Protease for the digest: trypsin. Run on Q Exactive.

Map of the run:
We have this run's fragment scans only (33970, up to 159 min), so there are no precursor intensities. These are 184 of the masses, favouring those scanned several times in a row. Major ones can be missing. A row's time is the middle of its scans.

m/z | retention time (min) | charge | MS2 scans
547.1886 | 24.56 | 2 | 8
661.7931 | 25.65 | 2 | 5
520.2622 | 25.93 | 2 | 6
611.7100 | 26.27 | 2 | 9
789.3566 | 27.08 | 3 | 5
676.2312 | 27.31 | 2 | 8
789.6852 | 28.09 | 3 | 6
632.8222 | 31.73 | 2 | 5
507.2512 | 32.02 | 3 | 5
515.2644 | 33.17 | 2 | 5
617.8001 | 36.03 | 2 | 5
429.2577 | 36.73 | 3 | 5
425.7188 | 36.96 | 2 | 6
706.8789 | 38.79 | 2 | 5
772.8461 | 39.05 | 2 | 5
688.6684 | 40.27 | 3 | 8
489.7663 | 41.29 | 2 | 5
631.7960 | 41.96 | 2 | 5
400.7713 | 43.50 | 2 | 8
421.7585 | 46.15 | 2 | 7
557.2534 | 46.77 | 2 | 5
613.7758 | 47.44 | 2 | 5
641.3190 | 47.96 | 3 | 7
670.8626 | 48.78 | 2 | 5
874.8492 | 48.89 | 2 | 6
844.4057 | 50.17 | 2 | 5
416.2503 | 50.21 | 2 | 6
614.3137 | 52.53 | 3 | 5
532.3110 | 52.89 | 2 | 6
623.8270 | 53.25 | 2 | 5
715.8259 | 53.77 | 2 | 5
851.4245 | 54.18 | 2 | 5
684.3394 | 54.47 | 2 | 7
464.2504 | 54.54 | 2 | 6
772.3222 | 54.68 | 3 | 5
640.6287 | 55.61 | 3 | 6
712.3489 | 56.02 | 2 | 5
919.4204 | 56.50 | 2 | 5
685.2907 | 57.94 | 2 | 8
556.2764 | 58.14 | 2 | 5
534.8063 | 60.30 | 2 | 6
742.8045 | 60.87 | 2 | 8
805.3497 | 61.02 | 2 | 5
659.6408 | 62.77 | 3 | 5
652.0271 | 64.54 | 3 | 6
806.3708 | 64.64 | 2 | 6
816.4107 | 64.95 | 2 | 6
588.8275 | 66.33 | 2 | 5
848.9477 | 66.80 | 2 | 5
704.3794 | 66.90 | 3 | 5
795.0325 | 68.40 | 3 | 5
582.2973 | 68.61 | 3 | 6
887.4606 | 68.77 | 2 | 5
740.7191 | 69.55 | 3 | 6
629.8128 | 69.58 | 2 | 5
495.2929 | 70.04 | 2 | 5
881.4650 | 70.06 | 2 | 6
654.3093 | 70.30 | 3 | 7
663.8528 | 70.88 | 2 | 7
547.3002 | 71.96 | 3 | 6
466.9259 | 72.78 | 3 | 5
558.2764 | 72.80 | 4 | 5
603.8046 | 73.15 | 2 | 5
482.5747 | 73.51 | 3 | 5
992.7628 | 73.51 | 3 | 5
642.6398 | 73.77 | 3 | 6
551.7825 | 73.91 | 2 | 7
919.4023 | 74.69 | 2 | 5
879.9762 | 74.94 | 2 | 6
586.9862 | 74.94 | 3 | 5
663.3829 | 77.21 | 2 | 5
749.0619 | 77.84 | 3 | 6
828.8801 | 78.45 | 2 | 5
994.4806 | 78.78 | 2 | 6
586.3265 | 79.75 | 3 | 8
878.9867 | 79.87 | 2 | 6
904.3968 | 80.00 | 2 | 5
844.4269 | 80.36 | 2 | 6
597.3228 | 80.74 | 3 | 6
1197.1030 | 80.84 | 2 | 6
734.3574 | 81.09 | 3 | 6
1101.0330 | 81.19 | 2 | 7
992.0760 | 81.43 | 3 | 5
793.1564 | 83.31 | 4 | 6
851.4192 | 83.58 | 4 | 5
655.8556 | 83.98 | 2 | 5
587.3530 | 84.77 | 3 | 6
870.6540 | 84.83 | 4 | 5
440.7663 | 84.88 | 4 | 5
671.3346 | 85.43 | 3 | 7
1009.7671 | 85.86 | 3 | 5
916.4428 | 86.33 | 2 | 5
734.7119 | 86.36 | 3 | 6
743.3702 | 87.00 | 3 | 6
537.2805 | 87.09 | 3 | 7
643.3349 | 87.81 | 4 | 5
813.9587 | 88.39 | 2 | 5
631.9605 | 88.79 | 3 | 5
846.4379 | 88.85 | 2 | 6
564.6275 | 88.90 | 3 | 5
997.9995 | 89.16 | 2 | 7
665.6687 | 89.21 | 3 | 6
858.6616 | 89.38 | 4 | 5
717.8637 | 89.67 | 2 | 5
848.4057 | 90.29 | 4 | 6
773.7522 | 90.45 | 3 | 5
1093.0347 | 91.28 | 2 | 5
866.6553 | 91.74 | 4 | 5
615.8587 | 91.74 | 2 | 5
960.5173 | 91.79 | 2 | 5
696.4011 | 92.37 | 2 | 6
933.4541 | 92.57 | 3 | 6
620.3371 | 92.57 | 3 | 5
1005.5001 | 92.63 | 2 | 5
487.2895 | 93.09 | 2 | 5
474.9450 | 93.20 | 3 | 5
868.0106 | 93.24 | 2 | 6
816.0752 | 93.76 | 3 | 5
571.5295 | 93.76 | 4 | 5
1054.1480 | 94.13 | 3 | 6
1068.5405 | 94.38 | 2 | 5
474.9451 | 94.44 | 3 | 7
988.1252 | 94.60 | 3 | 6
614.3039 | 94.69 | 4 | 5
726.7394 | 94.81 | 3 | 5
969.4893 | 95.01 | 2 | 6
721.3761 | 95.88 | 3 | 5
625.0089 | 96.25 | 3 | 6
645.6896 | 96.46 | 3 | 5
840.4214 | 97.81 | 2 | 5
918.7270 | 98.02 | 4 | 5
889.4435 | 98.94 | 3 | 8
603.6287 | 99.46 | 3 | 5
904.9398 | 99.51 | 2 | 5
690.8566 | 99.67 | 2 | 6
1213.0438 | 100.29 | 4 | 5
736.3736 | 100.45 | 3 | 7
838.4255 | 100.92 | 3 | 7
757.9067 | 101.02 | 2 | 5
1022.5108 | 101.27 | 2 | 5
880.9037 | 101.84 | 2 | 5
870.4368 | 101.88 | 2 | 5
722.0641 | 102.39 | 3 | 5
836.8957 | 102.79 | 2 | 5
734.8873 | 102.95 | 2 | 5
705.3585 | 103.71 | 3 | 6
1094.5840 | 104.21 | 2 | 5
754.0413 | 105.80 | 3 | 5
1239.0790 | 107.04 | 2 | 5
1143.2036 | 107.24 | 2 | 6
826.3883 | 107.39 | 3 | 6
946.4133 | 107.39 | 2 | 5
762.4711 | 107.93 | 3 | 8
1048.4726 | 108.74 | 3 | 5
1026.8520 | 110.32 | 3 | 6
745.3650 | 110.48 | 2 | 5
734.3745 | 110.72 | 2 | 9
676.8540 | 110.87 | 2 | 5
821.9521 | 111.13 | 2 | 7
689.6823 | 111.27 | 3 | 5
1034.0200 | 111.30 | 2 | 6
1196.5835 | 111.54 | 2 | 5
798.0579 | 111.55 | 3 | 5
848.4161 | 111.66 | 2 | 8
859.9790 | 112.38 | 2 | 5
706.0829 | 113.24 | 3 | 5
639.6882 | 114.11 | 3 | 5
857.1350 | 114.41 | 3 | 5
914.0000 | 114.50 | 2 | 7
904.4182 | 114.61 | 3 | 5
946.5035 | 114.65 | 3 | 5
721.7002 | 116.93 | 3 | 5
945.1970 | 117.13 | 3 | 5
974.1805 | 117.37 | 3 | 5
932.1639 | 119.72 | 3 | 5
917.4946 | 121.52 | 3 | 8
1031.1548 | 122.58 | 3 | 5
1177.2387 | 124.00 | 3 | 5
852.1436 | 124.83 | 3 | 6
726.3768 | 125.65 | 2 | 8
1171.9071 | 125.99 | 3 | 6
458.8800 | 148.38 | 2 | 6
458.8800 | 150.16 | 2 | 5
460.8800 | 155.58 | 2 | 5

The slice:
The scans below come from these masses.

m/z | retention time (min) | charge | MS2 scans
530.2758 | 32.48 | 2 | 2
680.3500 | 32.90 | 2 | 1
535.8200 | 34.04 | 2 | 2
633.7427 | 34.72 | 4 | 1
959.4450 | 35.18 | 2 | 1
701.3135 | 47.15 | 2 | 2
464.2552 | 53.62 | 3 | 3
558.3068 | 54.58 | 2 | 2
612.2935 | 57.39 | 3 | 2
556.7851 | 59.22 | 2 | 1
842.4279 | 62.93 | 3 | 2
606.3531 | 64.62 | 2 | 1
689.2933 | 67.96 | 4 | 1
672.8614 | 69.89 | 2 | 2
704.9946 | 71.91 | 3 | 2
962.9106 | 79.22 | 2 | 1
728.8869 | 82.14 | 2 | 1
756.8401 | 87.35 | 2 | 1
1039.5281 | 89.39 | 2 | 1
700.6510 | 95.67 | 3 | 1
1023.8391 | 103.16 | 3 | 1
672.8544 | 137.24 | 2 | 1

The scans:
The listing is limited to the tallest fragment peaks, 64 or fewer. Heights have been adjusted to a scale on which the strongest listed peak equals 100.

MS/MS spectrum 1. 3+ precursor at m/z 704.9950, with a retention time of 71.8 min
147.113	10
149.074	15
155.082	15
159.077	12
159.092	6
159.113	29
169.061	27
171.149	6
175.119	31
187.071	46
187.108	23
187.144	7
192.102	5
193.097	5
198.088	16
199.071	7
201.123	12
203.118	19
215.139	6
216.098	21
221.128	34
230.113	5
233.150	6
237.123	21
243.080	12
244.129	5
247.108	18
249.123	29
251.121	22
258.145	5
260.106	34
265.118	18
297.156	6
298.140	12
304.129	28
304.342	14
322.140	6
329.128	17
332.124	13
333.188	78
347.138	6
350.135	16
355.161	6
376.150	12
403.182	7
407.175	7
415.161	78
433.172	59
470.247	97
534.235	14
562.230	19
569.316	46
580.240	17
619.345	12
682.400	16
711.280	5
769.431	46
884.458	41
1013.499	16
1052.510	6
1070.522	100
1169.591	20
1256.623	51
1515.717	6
Candidate: EGYTFMQSVGEDSLVHGTR
Match confidence: 0.99
Other possibilities: none
Annotation: 159.077 [a2]; 159.113 [int(SV-CO)]; 169.061 [b2-H2O]; 175.119 [y1]; 187.071 [b2]; 187.108 [int(SV)]; 198.088 [int(QS-H2O)]; 201.123 [int(SL)]; 216.098 [int(QS)]; 221.128 [int(TF-CO)]; 237.123 [int(YT-CO)]; 244.129 [int(SVG)]; 247.108 [int(YT-H2O)]; 249.123 [int(TF)]; 260.106 [int(MQ)]; 265.118 [int(YT)]; 322.140 [a3]; 329.128 [int(MQS-H2O)]; 332.124 [b3-H2O]; 333.188 [y3]; 347.138 [int(MQS)]; 350.135 [b3]; 407.175 [int(FMQ)]; 433.172 [b4-H2O]; 470.247 [y4]; 569.316 [y5]; 580.240 [b5-H2O]; 682.400 [y6]; 711.280 [b6-H2O]; 769.431 [y7]; 884.458 [y8]; 1013.499 [y9]; 1052.510 [y10-H2O]; 1070.522 [y10]; 1169.591 [y11]; 1256.623 [y12]; 1515.717 [y14]

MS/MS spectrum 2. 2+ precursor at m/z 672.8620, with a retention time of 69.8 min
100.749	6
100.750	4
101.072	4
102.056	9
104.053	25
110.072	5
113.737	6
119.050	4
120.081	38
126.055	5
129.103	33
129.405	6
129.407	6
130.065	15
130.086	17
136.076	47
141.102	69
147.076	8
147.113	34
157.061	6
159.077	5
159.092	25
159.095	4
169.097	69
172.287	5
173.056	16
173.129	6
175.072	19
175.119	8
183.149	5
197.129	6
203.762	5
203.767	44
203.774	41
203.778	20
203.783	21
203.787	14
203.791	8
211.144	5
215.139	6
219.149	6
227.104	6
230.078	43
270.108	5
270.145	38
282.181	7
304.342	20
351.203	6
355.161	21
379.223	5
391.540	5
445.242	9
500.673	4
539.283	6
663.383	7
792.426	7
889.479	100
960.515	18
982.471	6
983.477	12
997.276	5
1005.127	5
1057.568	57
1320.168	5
Candidate: SSLPAPEQLAGFK
Match confidence: 0.99
Other possibilities: none
Annotation: 101.072 [immonium Q]; 102.056 [immonium E]; 120.081 [immonium F]; 129.103 [y1-H2O]; 130.086 [y1-NH3]; 147.076 [a2]; 147.113 [y1]; 157.061 [b2-H2O]; 175.072 [b2]; 270.145 [b3-H2O]; 282.181 [int(LPA)]; 351.203 [y3]; 355.161 [int(PEQ)]; 445.242 [y8++]; 539.283 [int(PEQLA)]; 663.383 [y6]; 792.426 [y7]; 889.479 [y8]; 960.515 [y9]; 1057.568 [y10]

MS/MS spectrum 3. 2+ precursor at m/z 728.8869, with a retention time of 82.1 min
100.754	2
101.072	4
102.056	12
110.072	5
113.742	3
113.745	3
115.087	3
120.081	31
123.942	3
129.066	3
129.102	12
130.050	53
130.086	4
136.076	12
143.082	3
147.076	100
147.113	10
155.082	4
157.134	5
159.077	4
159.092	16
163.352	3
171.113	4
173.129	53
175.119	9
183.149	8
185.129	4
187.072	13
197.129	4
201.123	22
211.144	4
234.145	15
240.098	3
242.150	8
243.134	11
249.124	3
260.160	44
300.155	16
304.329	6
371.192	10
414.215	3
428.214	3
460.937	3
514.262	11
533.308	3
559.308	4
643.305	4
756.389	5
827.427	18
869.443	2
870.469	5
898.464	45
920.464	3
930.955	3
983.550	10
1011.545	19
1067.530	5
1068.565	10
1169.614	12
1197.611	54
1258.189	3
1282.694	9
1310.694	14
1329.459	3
Candidate: RLEDEIAALGELQ
Match confidence: 0.75
Other possibilities: other (confidence 0.25)
Annotation: 101.072 [immonium Q]; 102.056 [immonium E]; 115.087 [int(AA-CO)]; 129.066 [y1-H2O]; 130.050 [y1-NH3]; 143.082 [int(AA)]; 147.076 [y1]; 157.134 [int(IA-CO)]; 159.077 [int(GE-CO)]; 171.113 [int(LG)]; 185.129 [int(IA)]; 187.072 [int(GE)]; 242.150 [y2-H2O]; 243.134 [y2-NH3]; 260.160 [y2]; 300.155 [int(LGE)]; 371.192 [y3-H2O]; 414.215 [b7++]; 428.214 [y4-H2O]; 514.262 [b4]; 559.308 [y5]; 643.305 [b5]; 756.389 [b6]; 827.427 [b7]; 870.469 [a8]; 898.464 [b8]; 983.550 [a9]; 1011.545 [b9]; 1068.565 [b10]; 1169.614 [a11]; 1197.611 [b11]; 1282.694 [a12]; 1310.694 [b12]

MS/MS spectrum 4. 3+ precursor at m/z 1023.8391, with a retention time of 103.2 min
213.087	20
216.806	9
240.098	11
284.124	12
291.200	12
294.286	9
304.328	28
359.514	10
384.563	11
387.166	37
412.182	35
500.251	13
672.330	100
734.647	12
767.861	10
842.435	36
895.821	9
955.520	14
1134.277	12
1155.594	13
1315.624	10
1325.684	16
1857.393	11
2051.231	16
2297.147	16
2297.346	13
Candidate: EQFLQWTEALPDAQSPSWLGLPNNAEK
Match confidence: 0.60
Other possibilities: other (confidence 0.40)
Annotation: 213.087 [int(PD)]; 240.098 [b2-H2O]; 284.124 [int(PDA)]; 387.166 [b3-H2O]; 412.182 [int(PDAQ)]; 500.251 [b4-H2O]; 672.330 [y6]; 842.435 [y8]; 955.520 [y9]; 1325.684 [y12]

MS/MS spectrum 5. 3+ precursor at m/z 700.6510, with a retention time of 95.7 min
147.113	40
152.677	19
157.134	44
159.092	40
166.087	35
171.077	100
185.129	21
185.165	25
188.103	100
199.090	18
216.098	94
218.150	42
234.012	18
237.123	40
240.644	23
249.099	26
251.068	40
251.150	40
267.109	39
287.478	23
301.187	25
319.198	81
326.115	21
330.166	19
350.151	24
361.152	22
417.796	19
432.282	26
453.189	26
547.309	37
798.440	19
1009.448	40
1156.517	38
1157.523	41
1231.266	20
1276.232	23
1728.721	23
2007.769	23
Candidate: NTYWEHIFDDTMDLTAK
Match confidence: 0.99
Other possibilities: none
Annotation: 147.113 [y1]; 159.092 [immonium W]; 188.103 [a2]; 216.098 [b2]; 218.150 [y2]; 249.099 [int(EH-H2O)]; 251.150 [int(HI)]; 267.109 [int(EH)]; 301.187 [y3-H2O]; 319.198 [y3]; 330.166 [int(DLT)]; 350.151 [int(YW)]; 361.152 [b3-H2O]; 432.282 [y4]; 453.189 [int(WEH)]; 547.309 [y5]; 1009.448 [y9]; 1156.517 [y10]; 1157.523 [y10 13C]

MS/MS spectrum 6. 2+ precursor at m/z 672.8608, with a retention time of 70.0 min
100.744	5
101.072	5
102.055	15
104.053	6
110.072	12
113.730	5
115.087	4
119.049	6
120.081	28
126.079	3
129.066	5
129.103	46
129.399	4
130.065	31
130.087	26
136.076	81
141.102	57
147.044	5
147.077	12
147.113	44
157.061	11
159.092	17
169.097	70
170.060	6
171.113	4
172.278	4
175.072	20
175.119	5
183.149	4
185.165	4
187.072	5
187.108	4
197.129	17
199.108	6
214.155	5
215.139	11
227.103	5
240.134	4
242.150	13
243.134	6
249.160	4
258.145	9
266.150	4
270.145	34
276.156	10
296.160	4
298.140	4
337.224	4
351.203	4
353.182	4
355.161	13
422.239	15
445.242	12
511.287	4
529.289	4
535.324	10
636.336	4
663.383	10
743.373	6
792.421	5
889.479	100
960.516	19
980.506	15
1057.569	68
The same precursor as scan 2 and at about the same time. Recurring here: scan 2's y1, y3, y6, y7, y8, y8++, y9 and y10.
Candidate: SSLPAPEQLAGFK
Match confidence: 0.99
Other possibilities: none
Annotation: 101.072 [immonium Q]; 102.055 [immonium E]; 120.081 [immonium F]; 129.066 [int(AG)]; 129.103 [y1-H2O]; 130.087 [y1-NH3]; 141.102 [int(PA-CO)]; 147.077 [a2]; 147.113 [y1]; 157.061 [b2-H2O]; 169.097 [int(PA)]; 175.072 [b2]; 199.108 [int(PE-CO)]; 214.155 [int(QL-CO)]; 227.103 [int(PE)]; 242.150 [int(QL)]; 266.150 [int(PAP)]; 270.145 [b3-H2O]; 298.140 [int(APE)]; 351.203 [y3]; 355.161 [int(PEQ)]; 422.239 [y4]; 445.242 [y8++]; 529.289 [y10++]; 535.324 [y5]; 636.336 [int(PAPEQL)]; 663.383 [y6]; 792.421 [y7]; 889.479 [y8]; 960.516 [y9]; 1057.569 [y10]

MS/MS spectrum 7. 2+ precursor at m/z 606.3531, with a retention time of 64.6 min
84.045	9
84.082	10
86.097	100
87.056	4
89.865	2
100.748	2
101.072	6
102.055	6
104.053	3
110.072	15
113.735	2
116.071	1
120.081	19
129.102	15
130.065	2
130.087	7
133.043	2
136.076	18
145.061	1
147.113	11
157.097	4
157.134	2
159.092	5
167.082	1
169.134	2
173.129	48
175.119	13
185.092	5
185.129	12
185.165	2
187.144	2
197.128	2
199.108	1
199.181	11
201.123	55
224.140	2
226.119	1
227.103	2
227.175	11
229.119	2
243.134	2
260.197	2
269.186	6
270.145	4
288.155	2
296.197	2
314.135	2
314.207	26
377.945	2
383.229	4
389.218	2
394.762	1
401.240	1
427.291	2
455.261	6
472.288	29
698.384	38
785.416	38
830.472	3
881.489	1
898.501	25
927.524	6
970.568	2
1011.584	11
Candidate: SIILSPEPSLR
Match confidence: 0.99
Other possibilities: none
Annotation: 84.045 [immonium E-H2O]; 86.097 [immonium L/I]; 102.055 [immonium E]; 157.097 [int(SP-CO)]; 167.082 [int(SP-H2O)]; 173.129 [a2]; 175.119 [y1]; 185.092 [int(SP)]; 199.108 [int(PE-CO)]; 199.181 [int(II-CO)]; 201.123 [b2]; 227.103 [int(PE)]; 227.175 [int(II)]; 296.197 [b3-H2O]; 314.135 [int(SPE)]; 314.207 [b3]; 427.291 [b4]; 455.261 [y4-NH3]; 472.288 [y4]; 698.384 [y6]; 785.416 [y7]; 898.501 [y8]; 1011.584 [y9]

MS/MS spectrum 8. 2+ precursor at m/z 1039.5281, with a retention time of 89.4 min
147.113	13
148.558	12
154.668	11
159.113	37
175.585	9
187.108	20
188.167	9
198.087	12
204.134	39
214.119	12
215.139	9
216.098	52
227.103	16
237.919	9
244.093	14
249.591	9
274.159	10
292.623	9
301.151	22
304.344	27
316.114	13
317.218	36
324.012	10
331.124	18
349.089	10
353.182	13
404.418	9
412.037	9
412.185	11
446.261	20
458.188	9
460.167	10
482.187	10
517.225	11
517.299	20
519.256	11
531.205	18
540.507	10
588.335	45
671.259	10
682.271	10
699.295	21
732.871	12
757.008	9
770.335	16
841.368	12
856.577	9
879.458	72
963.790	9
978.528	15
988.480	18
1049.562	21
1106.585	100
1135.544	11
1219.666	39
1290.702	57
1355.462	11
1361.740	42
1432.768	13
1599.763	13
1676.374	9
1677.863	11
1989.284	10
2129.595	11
Candidate: SVNTDEAAALGAVYQAAELGK
Match confidence: 0.99
Other possibilities: none
Annotation: 147.113 [y1]; 159.113 [a2]; 187.108 [b2]; 198.087 [int(NT-H2O)]; 204.134 [y2]; 214.119 [int(VN)]; 216.098 [int(NT)]; 301.151 [b3]; 316.114 [int(DEA)]; 317.218 [y3]; 331.124 [int(NTD)]; 446.261 [y4]; 460.167 [int(NTDE)]; 517.225 [b5]; 517.299 [y5]; 588.335 [y6]; 699.295 [b7-H2O]; 770.335 [b8-H2O]; 841.368 [b9-H2O]; 879.458 [y8]; 978.528 [y9]; 1049.562 [y10]; 1106.585 [y11]; 1219.666 [y12]; 1290.702 [y13]; 1361.740 [y14]; 1432.768 [y15]

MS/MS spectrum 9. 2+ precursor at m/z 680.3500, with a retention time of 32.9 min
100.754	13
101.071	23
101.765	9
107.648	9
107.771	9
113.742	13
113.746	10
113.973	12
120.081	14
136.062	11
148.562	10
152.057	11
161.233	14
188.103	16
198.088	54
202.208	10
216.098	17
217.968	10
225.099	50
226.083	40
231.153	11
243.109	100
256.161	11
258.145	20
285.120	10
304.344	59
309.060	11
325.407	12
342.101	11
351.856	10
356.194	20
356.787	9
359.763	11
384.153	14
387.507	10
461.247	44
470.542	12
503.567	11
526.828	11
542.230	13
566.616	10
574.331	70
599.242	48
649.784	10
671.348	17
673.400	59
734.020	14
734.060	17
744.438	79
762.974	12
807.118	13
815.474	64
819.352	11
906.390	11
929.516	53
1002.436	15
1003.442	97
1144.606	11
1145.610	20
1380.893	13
Candidate: QSSQNAAVIANTR
Match confidence: 0.99
Other possibilities: none
Annotation: 101.071 [a1]; 188.103 [a2]; 198.088 [b2-H2O]; 216.098 [b2]; 243.109 [int(QN)]; 285.120 [b3-H2O]; 356.194 [int(NAAV)]; 461.247 [y4]; 574.331 [y5]; 599.242 [b6-NH3]; 671.348 [prec-H2O++]; 673.400 [y6]; 744.438 [y7]; 815.474 [y8]; 929.516 [y9]; 1144.606 [y11]

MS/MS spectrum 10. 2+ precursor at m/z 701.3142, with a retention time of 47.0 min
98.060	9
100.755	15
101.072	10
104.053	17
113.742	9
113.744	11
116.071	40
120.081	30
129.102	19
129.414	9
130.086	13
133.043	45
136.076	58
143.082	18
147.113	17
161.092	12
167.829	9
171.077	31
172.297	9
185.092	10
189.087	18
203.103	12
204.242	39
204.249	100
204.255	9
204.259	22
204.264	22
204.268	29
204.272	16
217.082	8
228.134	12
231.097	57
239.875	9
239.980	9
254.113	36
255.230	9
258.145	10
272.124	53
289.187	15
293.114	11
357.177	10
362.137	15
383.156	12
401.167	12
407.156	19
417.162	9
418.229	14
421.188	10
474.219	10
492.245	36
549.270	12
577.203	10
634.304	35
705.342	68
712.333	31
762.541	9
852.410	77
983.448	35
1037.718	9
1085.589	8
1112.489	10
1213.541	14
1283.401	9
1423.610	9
Candidate: STTEMFASEEAAK
Match confidence: 0.99
Other possibilities: none
Annotation: 104.053 [immonium M]; 120.081 [immonium F]; 129.102 [y1-H2O]; 130.086 [y1-NH3]; 147.113 [y1]; 161.092 [a2]; 171.077 [b2-H2O]; 189.087 [b2]; 272.124 [b3-H2O]; 289.187 [y3]; 362.137 [int(TEM)]; 401.167 [b4-H2O]; 417.162 [int(ASEE)]; 418.229 [y4]; 634.304 [y6]; 705.342 [y7]; 852.410 [y8]; 983.448 [y9]; 1112.489 [y10]; 1213.541 [y11]

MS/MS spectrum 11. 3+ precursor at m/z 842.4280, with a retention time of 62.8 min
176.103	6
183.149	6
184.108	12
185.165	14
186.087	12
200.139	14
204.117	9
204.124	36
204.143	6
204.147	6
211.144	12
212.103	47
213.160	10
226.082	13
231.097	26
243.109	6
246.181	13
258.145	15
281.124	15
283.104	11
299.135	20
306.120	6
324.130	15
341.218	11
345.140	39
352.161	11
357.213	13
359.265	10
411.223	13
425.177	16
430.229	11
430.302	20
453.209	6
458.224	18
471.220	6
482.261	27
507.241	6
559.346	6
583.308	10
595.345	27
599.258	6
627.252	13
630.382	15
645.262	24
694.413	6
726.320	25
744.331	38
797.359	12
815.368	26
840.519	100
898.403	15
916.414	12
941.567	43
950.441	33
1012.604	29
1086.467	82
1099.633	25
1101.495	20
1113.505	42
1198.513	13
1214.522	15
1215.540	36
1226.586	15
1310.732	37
Candidate: no confident match

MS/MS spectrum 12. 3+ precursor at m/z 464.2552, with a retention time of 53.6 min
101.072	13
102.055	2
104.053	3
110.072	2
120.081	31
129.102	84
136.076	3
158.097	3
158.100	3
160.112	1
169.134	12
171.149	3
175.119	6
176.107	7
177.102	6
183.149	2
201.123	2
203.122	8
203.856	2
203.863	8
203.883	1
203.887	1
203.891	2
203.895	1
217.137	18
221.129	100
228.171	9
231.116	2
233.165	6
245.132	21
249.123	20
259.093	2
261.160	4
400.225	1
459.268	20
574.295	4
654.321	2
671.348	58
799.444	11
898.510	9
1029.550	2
Candidate: unknown

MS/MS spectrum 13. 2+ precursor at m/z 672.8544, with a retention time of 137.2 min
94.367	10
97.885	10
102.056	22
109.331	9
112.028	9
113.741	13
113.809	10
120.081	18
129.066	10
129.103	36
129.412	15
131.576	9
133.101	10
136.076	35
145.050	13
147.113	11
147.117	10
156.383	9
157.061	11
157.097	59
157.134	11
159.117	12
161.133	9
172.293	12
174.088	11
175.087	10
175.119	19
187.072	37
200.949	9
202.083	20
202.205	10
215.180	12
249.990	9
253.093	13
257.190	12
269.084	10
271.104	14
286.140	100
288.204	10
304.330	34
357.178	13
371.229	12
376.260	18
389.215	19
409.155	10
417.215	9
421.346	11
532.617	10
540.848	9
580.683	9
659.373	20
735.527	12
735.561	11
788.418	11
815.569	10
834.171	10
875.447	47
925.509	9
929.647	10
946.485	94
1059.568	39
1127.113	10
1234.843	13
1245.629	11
Candidate: VGEIASELEELR
Match confidence: 0.99
Other possibilities: none
Annotation: 102.056 [immonium E]; 129.103 [a2]; 157.097 [b2]; 175.119 [y1]; 286.140 [b3]; 288.204 [y2]; 659.373 [y5]; 788.418 [y6]; 875.447 [y7]; 946.485 [y8]; 1059.568 [y9]; 1245.629 [y11]

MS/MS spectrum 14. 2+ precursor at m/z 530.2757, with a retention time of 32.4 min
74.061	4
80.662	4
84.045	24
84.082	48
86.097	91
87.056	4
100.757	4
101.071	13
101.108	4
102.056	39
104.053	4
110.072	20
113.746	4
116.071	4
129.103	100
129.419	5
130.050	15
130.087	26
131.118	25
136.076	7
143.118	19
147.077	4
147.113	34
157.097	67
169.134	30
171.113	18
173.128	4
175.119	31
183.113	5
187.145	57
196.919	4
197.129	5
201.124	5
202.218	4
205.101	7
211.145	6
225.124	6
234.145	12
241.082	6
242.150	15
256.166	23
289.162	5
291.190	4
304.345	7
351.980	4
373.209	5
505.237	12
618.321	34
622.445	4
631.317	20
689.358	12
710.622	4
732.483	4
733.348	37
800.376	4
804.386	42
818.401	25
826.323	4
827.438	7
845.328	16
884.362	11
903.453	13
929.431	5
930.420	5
Candidate: LQEALSENR
Match confidence: 0.99
Other possibilities: none
Annotation: 84.045 [immonium E-H2O]; 86.097 [immonium L/I]; 87.056 [immonium N]; 101.071 [immonium Q]; 102.056 [immonium E]; 175.119 [y1]; 225.124 [b2-NH3]; 242.150 [b2]; 289.162 [y2]; 505.237 [y4]; 618.321 [y5]; 689.358 [y6]; 818.401 [y7]; 929.431 [y8-NH3]

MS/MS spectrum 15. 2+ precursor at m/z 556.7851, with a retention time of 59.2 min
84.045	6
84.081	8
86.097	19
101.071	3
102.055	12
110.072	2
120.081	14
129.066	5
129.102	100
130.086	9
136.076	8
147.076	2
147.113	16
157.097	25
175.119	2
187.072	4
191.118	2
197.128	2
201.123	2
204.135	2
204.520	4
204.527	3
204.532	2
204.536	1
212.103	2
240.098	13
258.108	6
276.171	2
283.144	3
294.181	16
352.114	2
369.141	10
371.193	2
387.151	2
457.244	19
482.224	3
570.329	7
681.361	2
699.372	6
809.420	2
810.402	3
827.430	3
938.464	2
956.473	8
Candidate: GVEQEIYFK
Match confidence: 0.99
Other possibilities: none
Annotation: 84.045 [immonium E-H2O]; 84.081 [immonium K-NH3]; 86.097 [immonium L/I]; 101.071 [immonium Q]; 102.055 [immonium E]; 120.081 [immonium F]; 129.102 [a2]; 130.086 [y1-NH3]; 136.076 [immonium Y]; 147.113 [y1]; 157.097 [b2]; 240.098 [int(EQ-H2O)]; 258.108 [int(EQ)]; 276.171 [y2-H2O]; 294.181 [y2]; 369.141 [int(EQE-H2O)]; 371.193 [int(QEI)]; 387.151 [int(EQE)]; 457.244 [y3]; 570.329 [y4]; 681.361 [y5-H2O]; 699.372 [y5]; 809.420 [y6-H2O]; 810.402 [y6-NH3]; 827.430 [y6]; 938.464 [y7-H2O]; 956.473 [y7]

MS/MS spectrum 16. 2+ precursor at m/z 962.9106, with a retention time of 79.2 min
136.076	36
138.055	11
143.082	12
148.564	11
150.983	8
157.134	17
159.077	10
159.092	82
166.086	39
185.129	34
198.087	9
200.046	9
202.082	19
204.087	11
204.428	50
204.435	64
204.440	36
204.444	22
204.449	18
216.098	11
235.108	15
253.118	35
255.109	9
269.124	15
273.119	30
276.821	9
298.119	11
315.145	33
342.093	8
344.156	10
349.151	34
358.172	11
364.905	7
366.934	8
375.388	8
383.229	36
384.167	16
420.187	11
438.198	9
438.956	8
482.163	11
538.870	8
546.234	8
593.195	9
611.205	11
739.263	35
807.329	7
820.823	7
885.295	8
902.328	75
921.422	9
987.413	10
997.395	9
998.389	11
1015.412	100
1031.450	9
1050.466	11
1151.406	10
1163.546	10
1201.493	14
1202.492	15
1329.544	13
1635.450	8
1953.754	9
Candidate: HNDDEQYLWQSAAGGSF
Match confidence: 0.99
Other possibilities: none
Annotation: 136.076 [immonium Y]; 143.082 [int(AA)]; 159.077 [int(SA)]; 159.092 [immonium W]; 166.086 [y1]; 198.087 [int(QS-H2O)]; 202.082 [int(GGS)]; 216.098 [int(QS)]; 235.108 [y2-H2O]; 253.118 [y2]; 273.119 [int(AGGS)]; 315.145 [int(WQ)]; 349.151 [y4-H2O]; 358.172 [int(QSAA)]; 420.187 [y5-H2O]; 438.198 [y5]; 482.163 [b4]; 593.195 [b5-H2O]; 611.205 [b5]; 739.263 [b6]; 885.295 [b7-NH3]; 902.328 [b7]; 987.413 [a8]; 997.395 [b8-H2O]; 998.389 [b8-NH3]; 1015.412 [b8]; 1201.493 [b9]; 1202.492 [b9 13C]; 1329.544 [b10]

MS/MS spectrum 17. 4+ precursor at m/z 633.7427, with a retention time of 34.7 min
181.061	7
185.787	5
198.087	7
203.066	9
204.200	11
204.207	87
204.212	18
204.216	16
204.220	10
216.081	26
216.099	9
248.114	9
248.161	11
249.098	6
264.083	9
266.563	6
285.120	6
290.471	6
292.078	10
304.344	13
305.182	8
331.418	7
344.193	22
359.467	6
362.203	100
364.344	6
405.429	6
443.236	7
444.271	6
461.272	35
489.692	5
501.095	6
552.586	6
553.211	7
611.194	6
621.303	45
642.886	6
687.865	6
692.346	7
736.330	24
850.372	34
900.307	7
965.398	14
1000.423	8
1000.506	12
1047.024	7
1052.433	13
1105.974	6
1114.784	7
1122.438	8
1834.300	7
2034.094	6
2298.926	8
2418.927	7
Candidate: C(+57.02)MMHHSFSSQC(+57.02)SSDNDC(+57.02)VGGTK
Match confidence: 0.99
Other possibilities: none
Annotation: 198.087 [int(SQ-H2O)]; 203.066 [int(SD)]; 216.099 [int(SQ)]; 248.161 [y2]; 264.083 [a2]; 292.078 [b2]; 305.182 [y3]; 344.193 [y4-H2O]; 362.203 [y4]; 461.272 [y5]; 621.303 [y6]; 736.330 [y7]; 850.372 [y8]; 965.398 [y9]; 1052.433 [y10]; 1122.438 [y11-NH3]

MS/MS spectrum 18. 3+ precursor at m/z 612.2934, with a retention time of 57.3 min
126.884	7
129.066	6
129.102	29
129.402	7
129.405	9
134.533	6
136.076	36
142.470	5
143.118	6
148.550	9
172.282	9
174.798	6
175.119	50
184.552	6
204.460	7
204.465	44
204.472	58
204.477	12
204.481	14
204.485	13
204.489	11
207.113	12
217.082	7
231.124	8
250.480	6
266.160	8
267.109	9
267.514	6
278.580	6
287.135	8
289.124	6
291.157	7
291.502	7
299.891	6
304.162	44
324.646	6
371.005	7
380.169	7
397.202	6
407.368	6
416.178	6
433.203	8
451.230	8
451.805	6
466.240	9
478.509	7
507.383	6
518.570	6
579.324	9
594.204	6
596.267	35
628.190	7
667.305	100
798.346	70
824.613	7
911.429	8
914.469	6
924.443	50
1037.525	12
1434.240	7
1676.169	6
Candidate: KHEAIETDIMAYEER
Match confidence: 0.99
Other possibilities: none
Annotation: 136.076 [immonium Y]; 175.119 [y1]; 217.082 [int(TD)]; 266.160 [b2]; 267.109 [int(HE)]; 287.135 [y2-NH3]; 304.162 [y2]; 416.178 [y3-NH3]; 433.203 [y3]; 451.230 [int(HEAI)]; 466.240 [b4]; 579.324 [b5]; 596.267 [y4]; 667.305 [y5]; 798.346 [y6]; 911.429 [y7]; 924.443 [b8]; 1037.525 [b9]

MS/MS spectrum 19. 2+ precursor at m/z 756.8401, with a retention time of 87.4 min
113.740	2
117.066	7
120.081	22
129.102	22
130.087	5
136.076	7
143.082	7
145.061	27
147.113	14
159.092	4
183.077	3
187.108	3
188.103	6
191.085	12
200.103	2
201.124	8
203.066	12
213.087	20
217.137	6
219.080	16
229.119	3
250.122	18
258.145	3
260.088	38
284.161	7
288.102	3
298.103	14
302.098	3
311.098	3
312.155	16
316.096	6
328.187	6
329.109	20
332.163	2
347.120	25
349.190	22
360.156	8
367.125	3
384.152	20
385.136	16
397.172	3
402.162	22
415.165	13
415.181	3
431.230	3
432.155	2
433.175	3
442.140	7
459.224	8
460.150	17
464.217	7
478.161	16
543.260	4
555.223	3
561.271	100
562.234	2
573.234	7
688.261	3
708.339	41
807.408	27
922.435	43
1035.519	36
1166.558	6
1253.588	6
Candidate: SGDSMLDVFPDVCK
Match confidence: 0.99
Other possibilities: none
Annotation: 117.066 [a2]; 120.081 [immonium F]; 129.102 [y1-H2O]; 130.087 [y1-NH3]; 145.061 [b2]; 147.113 [y1]; 191.085 [int(SM-CO)]; 201.124 [int(LD-CO)]; 203.066 [int(DS)]; 213.087 [int(PD)]; 219.080 [int(SM)]; 229.119 [int(LD)]; 250.122 [y2]; 260.088 [b3]; 312.155 [int(PDV)]; 328.187 [int(LDV)]; 329.109 [b4-H2O]; 332.163 [y3-NH3]; 347.120 [b4]; 349.190 [y3]; 360.156 [int(MLD)]; 415.165 [int(PDVC)]; 459.224 [int(MLDV)]; 460.150 [b5-H2O]; 464.217 [y4]; 478.161 [b5]; 543.260 [y5-H2O]; 561.271 [y5]; 573.234 [b6-H2O]; 688.261 [b7-H2O]; 708.339 [y6]; 807.408 [y7]; 922.435 [y8]; 1035.519 [y9]; 1166.558 [y10]; 1253.588 [y11]

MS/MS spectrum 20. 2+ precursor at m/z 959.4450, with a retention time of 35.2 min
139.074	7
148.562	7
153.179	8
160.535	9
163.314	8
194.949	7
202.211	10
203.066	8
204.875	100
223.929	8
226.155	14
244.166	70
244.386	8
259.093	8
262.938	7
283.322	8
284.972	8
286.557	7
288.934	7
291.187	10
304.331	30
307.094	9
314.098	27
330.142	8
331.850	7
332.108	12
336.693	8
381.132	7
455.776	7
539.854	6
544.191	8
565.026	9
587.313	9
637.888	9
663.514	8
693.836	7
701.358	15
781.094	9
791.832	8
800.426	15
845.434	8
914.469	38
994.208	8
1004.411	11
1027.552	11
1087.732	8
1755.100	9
Candidate: DSEETSQNINVNNTQPK
Match confidence: 0.99
Other possibilities: none
Annotation: 203.066 [b2]; 226.155 [y2-H2O]; 244.166 [y2]; 314.098 [b3-H2O]; 330.142 [int(SQN)]; 332.108 [b3]; 544.191 [b5-H2O]; 587.313 [y5]; 701.358 [y6]; 800.426 [y7]; 914.469 [y8]; 1004.411 [b9]; 1027.552 [y9]

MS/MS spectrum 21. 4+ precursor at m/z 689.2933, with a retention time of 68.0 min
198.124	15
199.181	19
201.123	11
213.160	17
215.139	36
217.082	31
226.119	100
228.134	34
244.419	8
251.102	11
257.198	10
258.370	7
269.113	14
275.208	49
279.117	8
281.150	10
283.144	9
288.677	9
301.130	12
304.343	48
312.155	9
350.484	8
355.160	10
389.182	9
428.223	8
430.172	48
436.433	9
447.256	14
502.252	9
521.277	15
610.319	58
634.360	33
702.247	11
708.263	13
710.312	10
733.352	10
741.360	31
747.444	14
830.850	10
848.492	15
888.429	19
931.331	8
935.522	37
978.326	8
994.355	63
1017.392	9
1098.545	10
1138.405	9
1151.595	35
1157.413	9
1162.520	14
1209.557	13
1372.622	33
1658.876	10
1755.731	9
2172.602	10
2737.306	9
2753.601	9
Candidate: YEHYDNGDYPQYSAYFMYGDKK
Match confidence: 0.98
Other possibilities: none
Annotation: 257.198 [y2-H2O]; 275.208 [y2]; 389.182 [int(YPQ)]; 430.172 [b3]; 447.256 [y4]; 610.319 [y5]; 708.263 [b5]; 710.312 [int(PQYSAY)]; 741.360 [y6]; 888.429 [y7]; 994.355 [b8]; 1157.413 [b9]; 1209.557 [y10]; 1372.622 [y11]

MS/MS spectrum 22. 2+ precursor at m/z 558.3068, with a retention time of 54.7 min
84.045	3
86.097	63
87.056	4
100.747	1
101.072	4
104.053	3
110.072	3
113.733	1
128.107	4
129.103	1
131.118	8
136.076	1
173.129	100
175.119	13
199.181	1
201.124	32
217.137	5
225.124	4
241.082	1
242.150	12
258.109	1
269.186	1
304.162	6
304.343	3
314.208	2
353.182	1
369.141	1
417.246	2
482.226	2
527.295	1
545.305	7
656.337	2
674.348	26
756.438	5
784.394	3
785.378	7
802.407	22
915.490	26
Candidate: unknown

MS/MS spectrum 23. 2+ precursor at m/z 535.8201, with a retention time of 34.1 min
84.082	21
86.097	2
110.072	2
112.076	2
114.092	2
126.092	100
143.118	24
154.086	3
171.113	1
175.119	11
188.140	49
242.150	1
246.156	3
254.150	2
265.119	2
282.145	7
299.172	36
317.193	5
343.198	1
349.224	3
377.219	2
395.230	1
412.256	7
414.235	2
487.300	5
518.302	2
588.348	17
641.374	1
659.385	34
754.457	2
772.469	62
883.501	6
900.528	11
Candidate: IGAGLALDGKR
Match confidence: 0.60
Other possibilities: other (confidence 0.40)
Annotation: 84.082 [immonium K-NH3]; 86.097 [immonium L/I]; 143.118 [a2]; 171.113 [b2]; 175.119 [y1]; 242.150 [b3]; 299.172 [b4]; 412.256 [b5]; 414.235 [int(LDGK)]; 588.348 [y5]; 641.374 [y6-H2O]; 659.385 [y6]; 754.457 [y7-H2O]; 772.469 [y7]; 883.501 [y9-NH3]; 900.528 [y9]

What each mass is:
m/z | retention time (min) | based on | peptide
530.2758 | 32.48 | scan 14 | LQEALSENR
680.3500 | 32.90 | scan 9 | QSSQNAAVIANTR
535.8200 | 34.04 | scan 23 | IGAGLALDGKR (uncertain)
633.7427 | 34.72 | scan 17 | C(+57.02)MMHHSFSSQC(+57.02)SSDNDC(+57.02)VGGTK
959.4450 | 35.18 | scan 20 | DSEETSQNINVNNTQPK
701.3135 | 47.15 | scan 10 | STTEMFASEEAAK
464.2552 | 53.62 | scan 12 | unassigned
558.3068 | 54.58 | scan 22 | unassigned
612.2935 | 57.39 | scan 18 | KHEAIETDIMAYEER
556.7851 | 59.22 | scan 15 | GVEQEIYFK
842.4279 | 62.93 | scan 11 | unassigned
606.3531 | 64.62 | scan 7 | SIILSPEPSLR
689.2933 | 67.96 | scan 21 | YEHYDNGDYPQYSAYFMYGDKK
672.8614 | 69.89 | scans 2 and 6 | SSLPAPEQLAGFK
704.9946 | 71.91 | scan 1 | EGYTFMQSVGEDSLVHGTR
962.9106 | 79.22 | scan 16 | HNDDEQYLWQSAAGGSF
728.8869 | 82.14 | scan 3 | RLEDEIAALGELQ (uncertain)
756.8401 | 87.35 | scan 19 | SGDSMLDVFPDVCK
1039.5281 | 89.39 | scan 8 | SVNTDEAAALGAVYQAAELGK
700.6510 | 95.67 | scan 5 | NTYWEHIFDDTMDLTAK
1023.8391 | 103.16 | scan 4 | EQFLQWTEALPDAQSPSWLGLPNNAEK (uncertain)
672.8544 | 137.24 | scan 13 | VGEIASELEELR